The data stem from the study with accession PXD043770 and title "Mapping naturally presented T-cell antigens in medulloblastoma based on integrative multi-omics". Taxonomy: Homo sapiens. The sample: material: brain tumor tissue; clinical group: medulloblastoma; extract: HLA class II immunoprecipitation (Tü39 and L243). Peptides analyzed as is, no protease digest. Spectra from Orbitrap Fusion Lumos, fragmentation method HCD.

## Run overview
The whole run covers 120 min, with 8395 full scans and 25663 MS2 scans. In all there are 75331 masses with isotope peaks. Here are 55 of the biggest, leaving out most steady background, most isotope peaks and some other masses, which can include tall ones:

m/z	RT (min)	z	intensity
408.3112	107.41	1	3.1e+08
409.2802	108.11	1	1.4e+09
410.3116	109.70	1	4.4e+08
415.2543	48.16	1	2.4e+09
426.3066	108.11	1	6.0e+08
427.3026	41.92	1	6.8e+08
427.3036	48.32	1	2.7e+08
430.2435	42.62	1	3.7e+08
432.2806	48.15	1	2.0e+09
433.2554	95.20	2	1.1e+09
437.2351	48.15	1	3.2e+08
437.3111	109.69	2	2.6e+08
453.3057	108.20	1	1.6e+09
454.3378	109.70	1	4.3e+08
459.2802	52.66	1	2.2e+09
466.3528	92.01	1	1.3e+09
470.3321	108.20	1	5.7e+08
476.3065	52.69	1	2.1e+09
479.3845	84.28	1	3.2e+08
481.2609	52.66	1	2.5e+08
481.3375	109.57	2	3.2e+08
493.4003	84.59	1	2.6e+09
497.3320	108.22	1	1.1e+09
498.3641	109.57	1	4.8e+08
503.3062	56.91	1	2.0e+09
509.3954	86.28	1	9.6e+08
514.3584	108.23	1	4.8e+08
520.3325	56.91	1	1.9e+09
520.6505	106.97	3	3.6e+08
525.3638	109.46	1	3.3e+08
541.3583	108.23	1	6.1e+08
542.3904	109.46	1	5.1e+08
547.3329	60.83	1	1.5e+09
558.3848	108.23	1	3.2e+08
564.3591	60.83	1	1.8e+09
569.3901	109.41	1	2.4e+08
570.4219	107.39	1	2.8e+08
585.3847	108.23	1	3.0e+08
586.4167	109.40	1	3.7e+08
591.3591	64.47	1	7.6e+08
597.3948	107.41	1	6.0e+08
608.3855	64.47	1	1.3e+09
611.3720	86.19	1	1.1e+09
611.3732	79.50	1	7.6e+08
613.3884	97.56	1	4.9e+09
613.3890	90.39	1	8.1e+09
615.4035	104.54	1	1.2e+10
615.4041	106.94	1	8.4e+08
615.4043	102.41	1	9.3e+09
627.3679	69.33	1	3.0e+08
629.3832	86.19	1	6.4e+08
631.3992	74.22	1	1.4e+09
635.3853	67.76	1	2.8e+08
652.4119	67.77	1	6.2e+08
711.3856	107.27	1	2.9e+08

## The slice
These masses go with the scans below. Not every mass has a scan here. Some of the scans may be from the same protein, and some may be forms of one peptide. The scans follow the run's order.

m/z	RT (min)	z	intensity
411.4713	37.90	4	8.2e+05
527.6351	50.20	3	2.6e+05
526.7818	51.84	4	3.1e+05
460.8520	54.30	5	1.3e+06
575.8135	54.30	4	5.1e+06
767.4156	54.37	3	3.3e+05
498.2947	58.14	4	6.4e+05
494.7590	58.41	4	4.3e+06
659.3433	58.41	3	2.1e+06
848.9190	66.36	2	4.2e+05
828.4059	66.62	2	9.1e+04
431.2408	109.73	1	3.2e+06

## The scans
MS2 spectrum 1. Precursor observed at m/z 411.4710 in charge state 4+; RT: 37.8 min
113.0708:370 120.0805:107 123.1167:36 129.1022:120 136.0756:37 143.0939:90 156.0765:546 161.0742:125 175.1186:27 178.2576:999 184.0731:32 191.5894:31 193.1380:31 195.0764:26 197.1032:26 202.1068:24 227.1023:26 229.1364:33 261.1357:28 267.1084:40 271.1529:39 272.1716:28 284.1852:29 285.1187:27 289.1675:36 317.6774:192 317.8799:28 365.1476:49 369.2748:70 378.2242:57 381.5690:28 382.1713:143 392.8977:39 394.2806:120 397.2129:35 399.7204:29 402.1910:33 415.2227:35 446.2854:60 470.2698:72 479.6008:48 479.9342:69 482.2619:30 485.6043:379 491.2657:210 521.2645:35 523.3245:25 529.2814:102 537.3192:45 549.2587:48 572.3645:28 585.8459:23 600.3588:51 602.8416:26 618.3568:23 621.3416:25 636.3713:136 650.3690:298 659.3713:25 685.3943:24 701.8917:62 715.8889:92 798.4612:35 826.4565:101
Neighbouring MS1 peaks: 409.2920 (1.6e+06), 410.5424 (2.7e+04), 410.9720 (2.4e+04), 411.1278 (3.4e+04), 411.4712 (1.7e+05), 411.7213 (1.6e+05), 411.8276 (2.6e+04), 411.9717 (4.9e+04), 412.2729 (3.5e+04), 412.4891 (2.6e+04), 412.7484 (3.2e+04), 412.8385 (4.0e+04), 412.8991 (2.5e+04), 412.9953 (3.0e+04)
Match: GMGRFIPRKAFPEH
Confidence: confident
Protein: Dihydropyrimidinase-related protein 1 (CRMP1, Q14194)
Fragment ions:
120.0805  immonium F
156.0765  y1
161.0742  a2
191.5894  y3²⁺
267.1084  y2-H2O
285.1187  y2
382.1713  y3
397.2129  y13⁴⁺
402.1910  b4
482.2619  y8-H2O²⁺
485.6043  y12³⁺
491.2657  y8²⁺
521.2645  a5
529.2814  y13³⁺
549.2587  b5
600.3588  int PRKAF
621.3416  y10²⁺

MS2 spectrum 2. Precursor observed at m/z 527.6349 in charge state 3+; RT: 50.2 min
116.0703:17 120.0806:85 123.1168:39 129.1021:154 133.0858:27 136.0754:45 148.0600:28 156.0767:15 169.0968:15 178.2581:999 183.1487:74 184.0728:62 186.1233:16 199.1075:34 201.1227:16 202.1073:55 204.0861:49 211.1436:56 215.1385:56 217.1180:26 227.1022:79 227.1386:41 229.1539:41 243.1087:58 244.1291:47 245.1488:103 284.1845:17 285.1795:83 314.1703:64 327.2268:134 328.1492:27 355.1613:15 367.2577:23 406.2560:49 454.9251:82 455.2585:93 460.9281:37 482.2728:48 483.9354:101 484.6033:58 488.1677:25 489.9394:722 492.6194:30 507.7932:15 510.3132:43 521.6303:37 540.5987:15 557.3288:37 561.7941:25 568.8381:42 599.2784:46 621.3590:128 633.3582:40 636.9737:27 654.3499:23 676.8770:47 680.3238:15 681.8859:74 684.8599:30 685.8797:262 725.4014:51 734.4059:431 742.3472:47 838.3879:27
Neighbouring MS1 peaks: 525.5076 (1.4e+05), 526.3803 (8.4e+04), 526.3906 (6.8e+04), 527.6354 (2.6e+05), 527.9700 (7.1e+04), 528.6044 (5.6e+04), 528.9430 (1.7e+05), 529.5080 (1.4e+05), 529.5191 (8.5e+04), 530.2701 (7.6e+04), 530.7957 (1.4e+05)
Match: LPEQVFRGLGKLHS
Confidence: probable
Protein: Insulin-like growth factor-binding protein complex acid labile subunit (IGFALS, P35858)
Fragment ions:
120.0806  immonium F
183.1487  a2
211.1436  b2
243.1087  y2
355.1613  int PEQ
489.9394  y13³⁺
507.7932  y9²⁺
521.6303  precursor-H2O³⁺
557.3288  y10²⁺
621.3590  y11²⁺
676.8770  y12-H2O²⁺
685.8797  y12²⁺
725.4014  y13-H2O²⁺
734.4059  y13²⁺

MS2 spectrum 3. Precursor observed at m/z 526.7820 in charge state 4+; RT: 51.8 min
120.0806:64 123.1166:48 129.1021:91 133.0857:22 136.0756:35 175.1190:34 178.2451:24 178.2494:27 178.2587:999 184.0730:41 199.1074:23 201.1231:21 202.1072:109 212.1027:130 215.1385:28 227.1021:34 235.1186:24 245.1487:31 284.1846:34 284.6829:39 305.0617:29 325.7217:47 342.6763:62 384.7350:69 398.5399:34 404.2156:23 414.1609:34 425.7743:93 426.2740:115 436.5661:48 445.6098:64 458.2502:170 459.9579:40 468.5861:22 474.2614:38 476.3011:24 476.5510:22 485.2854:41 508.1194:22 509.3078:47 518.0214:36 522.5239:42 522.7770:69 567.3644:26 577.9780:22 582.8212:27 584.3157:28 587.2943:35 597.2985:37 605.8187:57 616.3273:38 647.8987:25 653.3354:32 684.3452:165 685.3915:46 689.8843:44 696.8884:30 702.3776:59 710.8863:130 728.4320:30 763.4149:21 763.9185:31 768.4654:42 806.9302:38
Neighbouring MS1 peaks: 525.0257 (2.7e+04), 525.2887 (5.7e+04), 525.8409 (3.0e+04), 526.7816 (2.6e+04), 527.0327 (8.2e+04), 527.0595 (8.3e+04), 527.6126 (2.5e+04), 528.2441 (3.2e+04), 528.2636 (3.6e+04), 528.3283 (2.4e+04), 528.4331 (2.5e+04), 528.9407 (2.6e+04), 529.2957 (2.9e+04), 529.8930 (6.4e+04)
Match: KEPHSFQSRLPLPEPWR
Confidence: confident
Protein: MYG1 exonuclease (MYG1, Q9HB07)
Fragment ions:
120.0806  immonium F
175.1190  y1
342.6763  y5²⁺
404.2156  b10³⁺
436.5661  b11³⁺
458.2502  y3
474.2614  b12³⁺
485.2854  int QSRL
522.5239  precursor-NH3⁴⁺
522.7770  precursor-NH3⁴⁺ iso1
587.2943  y4
605.8187  b10²⁺
616.3273  y15³⁺
684.3452  y5
689.8843  y11²⁺
702.3776  b12-NH3²⁺
710.8863  b12²⁺
763.4149  y12²⁺
763.9185  y12²⁺ iso1
806.9302  y13²⁺

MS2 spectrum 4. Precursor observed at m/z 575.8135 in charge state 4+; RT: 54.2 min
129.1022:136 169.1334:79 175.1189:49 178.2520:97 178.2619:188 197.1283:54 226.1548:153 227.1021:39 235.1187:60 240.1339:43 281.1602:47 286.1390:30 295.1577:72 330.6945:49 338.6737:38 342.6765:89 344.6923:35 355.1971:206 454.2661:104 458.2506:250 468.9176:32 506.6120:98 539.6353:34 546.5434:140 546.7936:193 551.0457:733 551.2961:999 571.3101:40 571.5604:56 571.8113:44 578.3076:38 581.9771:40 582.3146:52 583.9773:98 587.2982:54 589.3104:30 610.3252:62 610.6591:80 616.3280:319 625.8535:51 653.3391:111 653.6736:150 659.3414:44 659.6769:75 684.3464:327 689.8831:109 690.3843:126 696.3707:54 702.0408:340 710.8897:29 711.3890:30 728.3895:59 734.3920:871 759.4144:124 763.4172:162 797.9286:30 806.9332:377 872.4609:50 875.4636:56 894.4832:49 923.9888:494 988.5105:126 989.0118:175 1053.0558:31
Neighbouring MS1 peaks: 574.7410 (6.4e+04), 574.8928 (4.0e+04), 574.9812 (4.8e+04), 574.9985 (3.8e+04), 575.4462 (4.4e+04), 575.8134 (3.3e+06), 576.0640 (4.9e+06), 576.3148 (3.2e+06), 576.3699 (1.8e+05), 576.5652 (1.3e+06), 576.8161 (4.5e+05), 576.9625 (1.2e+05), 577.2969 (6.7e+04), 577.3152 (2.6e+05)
Against scan 3, the neutral mass is about 196.13 Da heavier. Recurring here: that scan's y3, y4, y5, y5²⁺, y11²⁺, y12²⁺, y13²⁺ and y15³⁺. Shifted by that mass, divided by the ion's charge: that scan's b12³⁺ to 539.6353 (b14³⁺ here).
Match: VPKEPHSFQSRLPLPEPWR
Confidence: confident
Protein: MYG1 exonuclease (MYG1, Q9HB07)
Fragment ions:
169.1334  a2
175.1189  y1
197.1283  b2
226.1548  int PK
227.1021  int EP
235.1187  int PH
342.6765  y5²⁺
344.6923  b6²⁺
355.1971  int PKE
454.2661  b4
458.2506  y3
539.6353  b14³⁺
551.0457  y18⁴⁺
551.2961  y18⁴⁺ iso1
571.3101  precursor-H2O⁴⁺
571.5604  precursor-NH3⁴⁺
571.8113  precursor-NH3⁴⁺ iso1
583.9773  y14³⁺
587.2982  y4
589.3104  int PKEPH
616.3280  y15³⁺
625.8535  y10²⁺
659.3414  y16³⁺
659.6769  y16³⁺ iso1
684.3464  y5
689.8831  y11²⁺
690.3843  y11²⁺ iso1
702.0408  y17³⁺
734.3920  y18³⁺
763.4172  y12²⁺
797.9286  y13-H2O²⁺
806.9332  y13²⁺
875.4636  y14²⁺
894.4832  y7
923.9888  y15²⁺
988.5105  y16²⁺
989.0118  y16²⁺ iso1

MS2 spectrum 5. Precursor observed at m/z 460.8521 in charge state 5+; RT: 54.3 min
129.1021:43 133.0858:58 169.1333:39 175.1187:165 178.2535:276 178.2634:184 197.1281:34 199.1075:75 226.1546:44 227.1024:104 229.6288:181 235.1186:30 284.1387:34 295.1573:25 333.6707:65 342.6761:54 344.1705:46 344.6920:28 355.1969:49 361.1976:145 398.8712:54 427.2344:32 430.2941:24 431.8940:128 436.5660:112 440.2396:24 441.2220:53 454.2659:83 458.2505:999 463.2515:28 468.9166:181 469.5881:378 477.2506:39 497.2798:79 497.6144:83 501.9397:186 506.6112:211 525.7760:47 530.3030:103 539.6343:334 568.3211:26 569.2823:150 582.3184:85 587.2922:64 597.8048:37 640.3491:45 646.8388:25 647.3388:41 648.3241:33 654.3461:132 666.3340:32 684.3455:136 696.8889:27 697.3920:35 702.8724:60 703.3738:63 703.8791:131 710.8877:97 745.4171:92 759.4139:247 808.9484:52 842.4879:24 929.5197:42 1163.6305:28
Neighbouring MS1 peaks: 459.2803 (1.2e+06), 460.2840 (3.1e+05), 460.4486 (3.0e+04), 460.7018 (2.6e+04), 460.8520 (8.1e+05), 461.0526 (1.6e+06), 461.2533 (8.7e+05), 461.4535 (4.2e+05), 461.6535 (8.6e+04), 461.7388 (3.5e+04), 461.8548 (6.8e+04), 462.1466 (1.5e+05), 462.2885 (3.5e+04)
The same neutral mass as scan 4, in a different charge state and at about the same time. Recurring here: scan 4's b4, b6²⁺, b14³⁺, y1, y3, y4, y5 and y5²⁺.
Match: VPKEPHSFQSRLPLPEPWR
Confidence: confident
Protein: MYG1 exonuclease (MYG1, Q9HB07)
Fragment ions:
169.1333  a2
175.1187  y1
197.1281  b2
199.1075  int EP-CO
226.1546  int PK
227.1024  int EP
229.6288  y3²⁺
235.1186  int PH
284.1387  int PW
333.6707  y5-H2O²⁺
342.6761  y5²⁺
344.1705  y2-NH3
344.6920  b6²⁺
355.1969  int PKE
361.1976  y2
431.8940  b11³⁺
440.2396  y3-H2O
441.2220  y3-NH3
454.2659  b4
458.2505  y3
469.5881  b12³⁺
501.9397  b13³⁺
525.7760  b9²⁺
539.6343  b14³⁺
569.2823  b10²⁺
587.2922  y4
647.3388  b11²⁺
666.3340  y5-H2O
684.3455  y5
703.8791  b12²⁺
808.9484  b14²⁺

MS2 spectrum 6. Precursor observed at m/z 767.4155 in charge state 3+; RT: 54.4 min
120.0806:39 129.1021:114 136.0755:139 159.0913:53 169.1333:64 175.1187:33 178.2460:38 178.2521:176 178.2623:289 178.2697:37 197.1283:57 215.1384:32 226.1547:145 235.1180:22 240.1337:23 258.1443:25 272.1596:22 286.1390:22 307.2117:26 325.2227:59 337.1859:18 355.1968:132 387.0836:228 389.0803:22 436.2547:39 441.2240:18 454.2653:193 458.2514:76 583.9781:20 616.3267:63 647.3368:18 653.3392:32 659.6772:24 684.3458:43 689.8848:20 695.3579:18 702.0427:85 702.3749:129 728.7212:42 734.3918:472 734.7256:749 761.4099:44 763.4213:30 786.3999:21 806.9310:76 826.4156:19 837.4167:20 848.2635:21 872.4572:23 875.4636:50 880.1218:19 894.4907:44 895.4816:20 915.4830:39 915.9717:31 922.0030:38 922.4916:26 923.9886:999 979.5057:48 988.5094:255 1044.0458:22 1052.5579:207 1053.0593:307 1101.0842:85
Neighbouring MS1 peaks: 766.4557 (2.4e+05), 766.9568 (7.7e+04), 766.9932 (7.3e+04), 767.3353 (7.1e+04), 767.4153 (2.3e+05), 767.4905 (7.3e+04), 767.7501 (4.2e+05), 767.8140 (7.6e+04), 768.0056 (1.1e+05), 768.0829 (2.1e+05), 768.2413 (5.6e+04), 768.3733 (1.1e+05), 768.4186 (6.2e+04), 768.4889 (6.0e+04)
The same neutral mass as scan 4, at another charge and at about the same time. Recurring here: that scan's y11²⁺, y12²⁺, y13²⁺, y14²⁺, y15²⁺, y16²⁺, y17³⁺ and y18³⁺.
Match: VPKEPHSFQSRLPLPEPWR
Confidence: confident
Protein: MYG1 exonuclease (MYG1, Q9HB07)
Fragment ions:
120.0806  immonium F
159.0913  immonium W
169.1333  a2
175.1187  y1
197.1283  b2
226.1547  int PK
235.1180  int PH
240.1337  int KE-H2O
258.1443  int KE
307.2117  b3-H2O
325.2227  b3
337.1859  int PKE-H2O
355.1968  int PKE
436.2547  b4-H2O
441.2240  y3-NH3
454.2653  b4
458.2514  y3
647.3368  b11²⁺
684.3458  y5
689.8848  y11²⁺
702.0427  y17³⁺
702.3749  y17³⁺ iso1
734.3918  y18³⁺
734.7256  y18³⁺ iso1
761.4099  precursor-H2O³⁺
763.4213  y12²⁺
806.9310  y13²⁺
875.4636  y14²⁺
894.4907  y7
915.4830  y15-NH3²⁺
922.0030  b16²⁺
923.9886  y15²⁺
979.5057  y16-H2O²⁺
988.5094  y16²⁺
1044.0458  y17-NH3²⁺
1052.5579  y17²⁺
1053.0593  y17²⁺ iso1
1101.0842  y18²⁺

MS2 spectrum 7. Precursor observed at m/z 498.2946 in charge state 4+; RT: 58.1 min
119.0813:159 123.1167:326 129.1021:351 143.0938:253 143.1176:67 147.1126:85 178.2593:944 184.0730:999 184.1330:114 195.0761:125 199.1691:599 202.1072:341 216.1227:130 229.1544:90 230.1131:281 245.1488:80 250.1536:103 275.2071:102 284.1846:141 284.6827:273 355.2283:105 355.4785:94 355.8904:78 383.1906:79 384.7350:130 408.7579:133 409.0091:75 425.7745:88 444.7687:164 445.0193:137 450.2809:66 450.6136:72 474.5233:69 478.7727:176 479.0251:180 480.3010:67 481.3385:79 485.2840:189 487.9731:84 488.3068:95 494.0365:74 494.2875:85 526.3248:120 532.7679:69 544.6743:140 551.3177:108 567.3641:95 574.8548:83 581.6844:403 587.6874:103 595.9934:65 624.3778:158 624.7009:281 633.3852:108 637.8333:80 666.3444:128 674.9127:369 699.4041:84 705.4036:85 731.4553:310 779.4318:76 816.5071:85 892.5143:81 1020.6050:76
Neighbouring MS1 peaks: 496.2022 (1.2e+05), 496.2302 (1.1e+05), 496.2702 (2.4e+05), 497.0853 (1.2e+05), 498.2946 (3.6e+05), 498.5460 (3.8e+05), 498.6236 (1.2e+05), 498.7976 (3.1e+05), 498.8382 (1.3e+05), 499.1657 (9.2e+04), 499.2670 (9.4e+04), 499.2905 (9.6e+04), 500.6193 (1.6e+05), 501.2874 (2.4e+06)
Match: TQEGIITVKKLLDFEKK
Confidence: confident
Protein: Cadherin-6 (CDH6, P55285)
Fragment ions:
129.1021  y1-H2O
147.1126  y1
230.1131  b2
275.2071  y2
408.7579  y14⁴⁺
409.0091  y14⁴⁺ iso1
450.2809  y11³⁺
450.6136  y11³⁺ iso1
487.9731  y12³⁺
488.3068  y12³⁺ iso1
494.0365  precursor-NH3⁴⁺
494.2875  precursor-NH3⁴⁺ iso1
544.6743  y14³⁺
551.3177  y4
574.8548  y9²⁺
587.6874  y15³⁺
666.3444  y5
674.9127  y11²⁺
731.4553  y12²⁺
779.4318  y6
816.5071  y14²⁺
892.5143  y7
1020.6050  y8

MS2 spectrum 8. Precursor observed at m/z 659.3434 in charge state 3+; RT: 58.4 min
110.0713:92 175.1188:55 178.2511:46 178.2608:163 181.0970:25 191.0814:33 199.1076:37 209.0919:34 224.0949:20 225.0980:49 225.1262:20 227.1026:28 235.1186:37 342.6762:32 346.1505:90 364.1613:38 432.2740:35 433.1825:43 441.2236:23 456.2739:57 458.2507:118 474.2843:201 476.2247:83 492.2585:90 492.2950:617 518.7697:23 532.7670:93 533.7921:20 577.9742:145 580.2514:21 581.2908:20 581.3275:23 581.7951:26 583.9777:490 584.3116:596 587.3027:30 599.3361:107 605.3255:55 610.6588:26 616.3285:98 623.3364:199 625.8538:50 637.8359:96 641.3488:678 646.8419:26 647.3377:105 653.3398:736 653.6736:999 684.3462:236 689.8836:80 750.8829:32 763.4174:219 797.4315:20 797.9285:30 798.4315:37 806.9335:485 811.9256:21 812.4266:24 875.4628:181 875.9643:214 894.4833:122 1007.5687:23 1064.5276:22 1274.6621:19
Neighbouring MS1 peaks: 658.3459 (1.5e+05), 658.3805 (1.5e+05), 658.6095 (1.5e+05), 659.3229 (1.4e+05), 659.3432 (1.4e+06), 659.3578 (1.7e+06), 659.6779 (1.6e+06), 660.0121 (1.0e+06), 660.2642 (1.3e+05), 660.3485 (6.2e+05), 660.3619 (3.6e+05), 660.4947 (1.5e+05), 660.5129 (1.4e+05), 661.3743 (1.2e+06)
Against scan 3, the neutral mass is about 128.09 Da lighter. Recurring here: scan 3's y1, y3, y5, y5²⁺, y11²⁺, y12²⁺, y13²⁺ and y15³⁺. Shifted by that mass, divided by the ion's charge: that scan's b12²⁺ to 646.8419 (b11²⁺ here).
Match: EPHSFQSRLPLPEPWR
Confidence: confident
Protein: MYG1 exonuclease (MYG1, Q9HB07)
Fragment ions:
110.0713  immonium H
175.1188  y1
199.1076  a2
209.0919  b2-H2O
225.0980  int HS
227.1026  b2
235.1186  int PH
342.6762  y5²⁺
346.1505  b3-H2O
364.1613  b3
433.1825  b4-H2O
441.2236  y3-NH3
458.2507  y3
476.2247  b8-H2O²⁺
532.7670  b9-H2O²⁺
580.2514  b5-H2O
581.2908  b10-H2O²⁺
581.7951  b10-H2O²⁺ iso1
583.9777  y14³⁺
584.3116  y14³⁺ iso1
616.3285  y15³⁺
625.8538  y10²⁺
637.8359  b11-H2O²⁺
646.8419  b11²⁺
653.3398  precursor-H2O³⁺
653.6736  precursor-NH3³⁺
684.3462  y5
689.8836  y11²⁺
750.8829  b13-H2O²⁺
763.4174  y12²⁺
797.4315  y6
797.9285  y13-H2O²⁺
798.4315  y13-H2O²⁺ iso1
806.9335  y13²⁺
875.4628  y14²⁺
875.9643  y14²⁺ iso1
894.4833  y7
1007.5687  y8
1064.5276  b9-H2O
1274.6621  b11-H2O

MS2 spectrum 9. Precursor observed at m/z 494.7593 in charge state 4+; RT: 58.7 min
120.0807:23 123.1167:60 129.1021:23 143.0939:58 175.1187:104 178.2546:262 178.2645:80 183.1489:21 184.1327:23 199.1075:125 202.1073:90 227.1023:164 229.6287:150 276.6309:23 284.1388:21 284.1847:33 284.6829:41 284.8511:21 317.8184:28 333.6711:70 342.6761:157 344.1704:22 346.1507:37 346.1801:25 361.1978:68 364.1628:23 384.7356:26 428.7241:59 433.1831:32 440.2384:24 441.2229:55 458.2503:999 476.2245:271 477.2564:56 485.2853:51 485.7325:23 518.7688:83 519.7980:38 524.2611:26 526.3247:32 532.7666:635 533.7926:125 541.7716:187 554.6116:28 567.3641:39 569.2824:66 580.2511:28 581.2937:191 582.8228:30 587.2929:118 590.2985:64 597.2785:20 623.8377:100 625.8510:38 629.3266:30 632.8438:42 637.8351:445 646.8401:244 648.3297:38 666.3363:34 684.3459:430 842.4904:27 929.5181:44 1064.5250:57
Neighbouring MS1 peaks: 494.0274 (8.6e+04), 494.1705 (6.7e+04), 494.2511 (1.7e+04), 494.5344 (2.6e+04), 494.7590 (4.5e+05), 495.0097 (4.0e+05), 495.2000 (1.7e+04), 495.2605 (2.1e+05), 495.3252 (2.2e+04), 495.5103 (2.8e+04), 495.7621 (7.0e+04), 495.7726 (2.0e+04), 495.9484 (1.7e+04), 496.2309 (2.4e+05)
The same neutral mass as scan 8, at another charge and at about the same time. The peaks in common include scan 8's b2, b3, b11²⁺, y1, y3, y5, y5²⁺ and y10²⁺.
Match: EPHSFQSRLPLPEPWR
Confidence: confident
Protein: MYG1 exonuclease (MYG1, Q9HB07)
Fragment ions:
120.0807  immonium F
175.1187  y1
199.1075  a2
227.1023  b2
229.6287  y3²⁺
284.1388  int PW
333.6711  y5-H2O²⁺
342.6761  y5²⁺
344.1704  y2-NH3
346.1507  b3-H2O
361.1978  y2
364.1628  b3
433.1831  b4-H2O
440.2384  y3-H2O
441.2229  y3-NH3
458.2503  y3
476.2245  b8-H2O²⁺
485.2853  int QSRL
532.7666  b9-H2O²⁺
541.7716  b9²⁺
569.2824  y4-H2O
580.2511  b5-H2O
581.2937  b10-H2O²⁺
587.2929  y4
590.2985  b10²⁺
597.2785  int PHSFQ
625.8510  y10²⁺
637.8351  b11-H2O²⁺
646.8401  b11²⁺
666.3363  y5-H2O
684.3459  y5
1064.5250  b9-H2O

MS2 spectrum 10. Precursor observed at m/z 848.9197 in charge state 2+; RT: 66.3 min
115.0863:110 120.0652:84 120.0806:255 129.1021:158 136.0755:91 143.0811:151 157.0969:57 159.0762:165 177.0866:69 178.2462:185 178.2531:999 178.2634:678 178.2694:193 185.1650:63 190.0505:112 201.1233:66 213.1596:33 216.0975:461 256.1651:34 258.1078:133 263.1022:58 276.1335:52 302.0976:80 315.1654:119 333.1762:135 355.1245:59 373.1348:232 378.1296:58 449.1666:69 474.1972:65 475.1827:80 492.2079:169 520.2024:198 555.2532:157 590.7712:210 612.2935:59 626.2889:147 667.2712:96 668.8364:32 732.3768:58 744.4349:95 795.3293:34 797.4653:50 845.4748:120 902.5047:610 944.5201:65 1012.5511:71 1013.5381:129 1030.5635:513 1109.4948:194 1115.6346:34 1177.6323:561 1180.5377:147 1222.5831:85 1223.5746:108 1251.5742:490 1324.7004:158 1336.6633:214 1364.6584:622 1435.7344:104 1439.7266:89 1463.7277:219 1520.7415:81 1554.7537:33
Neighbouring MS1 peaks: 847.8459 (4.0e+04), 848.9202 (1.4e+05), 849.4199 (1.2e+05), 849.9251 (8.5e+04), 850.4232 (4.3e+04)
Match: AADDFFQGTRAALVGGT
Confidence: confident
Protein: Dihydropyrimidinase-related protein 1 (CRMP1, Q14194)
Fragment ions:
115.0863  a2
120.0652  y1
120.0806  immonium F
129.1021  int VG-CO
143.0811  b2
157.0969  int VG
159.0762  y2-H2O
177.0866  y2
185.1650  int LV-CO
213.1596  int LV
216.0975  y3-H2O
256.1651  int AAL
258.1078  b3
263.1022  int DF
276.1335  int FQ
302.0976  int ADD
315.1654  y4-H2O
333.1762  y4
355.1245  b4-H2O
373.1348  b4
378.1296  int DDF
449.1666  int ADDF
492.2079  a5
520.2024  b5
555.2532  b10²⁺
590.7712  b11²⁺
626.2889  b12²⁺
667.2712  b6
744.4349  y8
795.3293  b7
845.4748  y9
902.5047  y10
1012.5511  y11-H2O
1013.5381  y11-NH3
1030.5635  y11
1109.4948  b10
1177.6323  y12
1180.5377  b11
1223.5746  a12
1251.5742  b12
1324.7004  y13
1336.6633  a13
1364.6584  b13
1435.7344  a14
1439.7266  y14
1463.7277  b14
1520.7415  b15
1554.7537  y15

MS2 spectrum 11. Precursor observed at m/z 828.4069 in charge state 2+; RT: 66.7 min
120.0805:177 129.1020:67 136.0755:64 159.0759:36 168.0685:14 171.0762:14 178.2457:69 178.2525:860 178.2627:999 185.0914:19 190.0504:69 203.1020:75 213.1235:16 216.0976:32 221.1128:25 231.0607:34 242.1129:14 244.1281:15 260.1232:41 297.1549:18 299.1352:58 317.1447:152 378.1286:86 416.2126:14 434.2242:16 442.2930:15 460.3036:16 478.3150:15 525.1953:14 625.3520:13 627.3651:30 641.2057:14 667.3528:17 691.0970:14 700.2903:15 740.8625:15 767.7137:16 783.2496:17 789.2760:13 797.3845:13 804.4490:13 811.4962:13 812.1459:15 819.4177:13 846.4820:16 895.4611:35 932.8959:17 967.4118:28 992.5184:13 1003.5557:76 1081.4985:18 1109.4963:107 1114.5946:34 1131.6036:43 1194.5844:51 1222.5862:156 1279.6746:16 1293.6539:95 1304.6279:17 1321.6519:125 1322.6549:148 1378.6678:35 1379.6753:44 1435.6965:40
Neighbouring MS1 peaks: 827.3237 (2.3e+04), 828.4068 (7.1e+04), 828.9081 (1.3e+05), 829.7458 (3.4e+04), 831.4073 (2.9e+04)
Match: DDFFQGTRAALVGGTT
Confidence: confident
Protein: Dihydropyrimidinase-related protein 1 (CRMP1, Q14194)
Fragment ions:
120.0805  immonium F
203.1020  y2-H2O
216.0976  int GGT
221.1128  y2
231.0607  b2
260.1232  y3-H2O
317.1447  y4-H2O
378.1286  b3
416.2126  y5-H2O
434.2242  y5
525.1953  b4
967.4118  b8
1003.5557  y11
1081.4985  a10
1109.4963  b10
1114.5946  y12-NH3
1131.6036  y12
1194.5844  a11
1222.5862  b11
1293.6539  a12
1304.6279  b12-NH3
1321.6519  b12
1322.6549  b12 iso1
1378.6678  b13
1379.6753  b13 iso1
1435.6965  b14

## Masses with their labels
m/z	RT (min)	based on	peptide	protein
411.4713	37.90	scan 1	GMGRFIPRKAFPEH	CRMP1
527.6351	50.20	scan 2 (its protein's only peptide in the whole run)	LPEQVFRGLGKLHS	IGFALS (rests on one peptide)
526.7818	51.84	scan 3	KEPHSFQSRLPLPEPWR	MYG1
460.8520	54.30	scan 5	VPKEPHSFQSRLPLPEPWR	MYG1
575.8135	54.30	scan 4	VPKEPHSFQSRLPLPEPWR	MYG1
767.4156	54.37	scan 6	VPKEPHSFQSRLPLPEPWR	MYG1
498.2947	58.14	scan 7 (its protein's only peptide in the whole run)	TQEGIITVKKLLDFEKK	CDH6 (rests on one peptide)
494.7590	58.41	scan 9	EPHSFQSRLPLPEPWR	MYG1
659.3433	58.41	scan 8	EPHSFQSRLPLPEPWR	MYG1
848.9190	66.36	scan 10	AADDFFQGTRAALVGGT	CRMP1
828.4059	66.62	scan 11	DDFFQGTRAALVGGTT	CRMP1
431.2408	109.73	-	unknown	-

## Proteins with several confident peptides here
- Scans 1, 10 and 11: 3 peptides of Dihydropyrimidinase-related protein 1 (CRMP1, Q14194). These scans cover residues 85-102 and 464-477 of its 572 residues.
- Scans 3, 4, 5, 6, 8 and 9: 3 peptides of MYG1 exonuclease (MYG1, Q9HB07). These scans cover residues 306-324 of its 376 residues.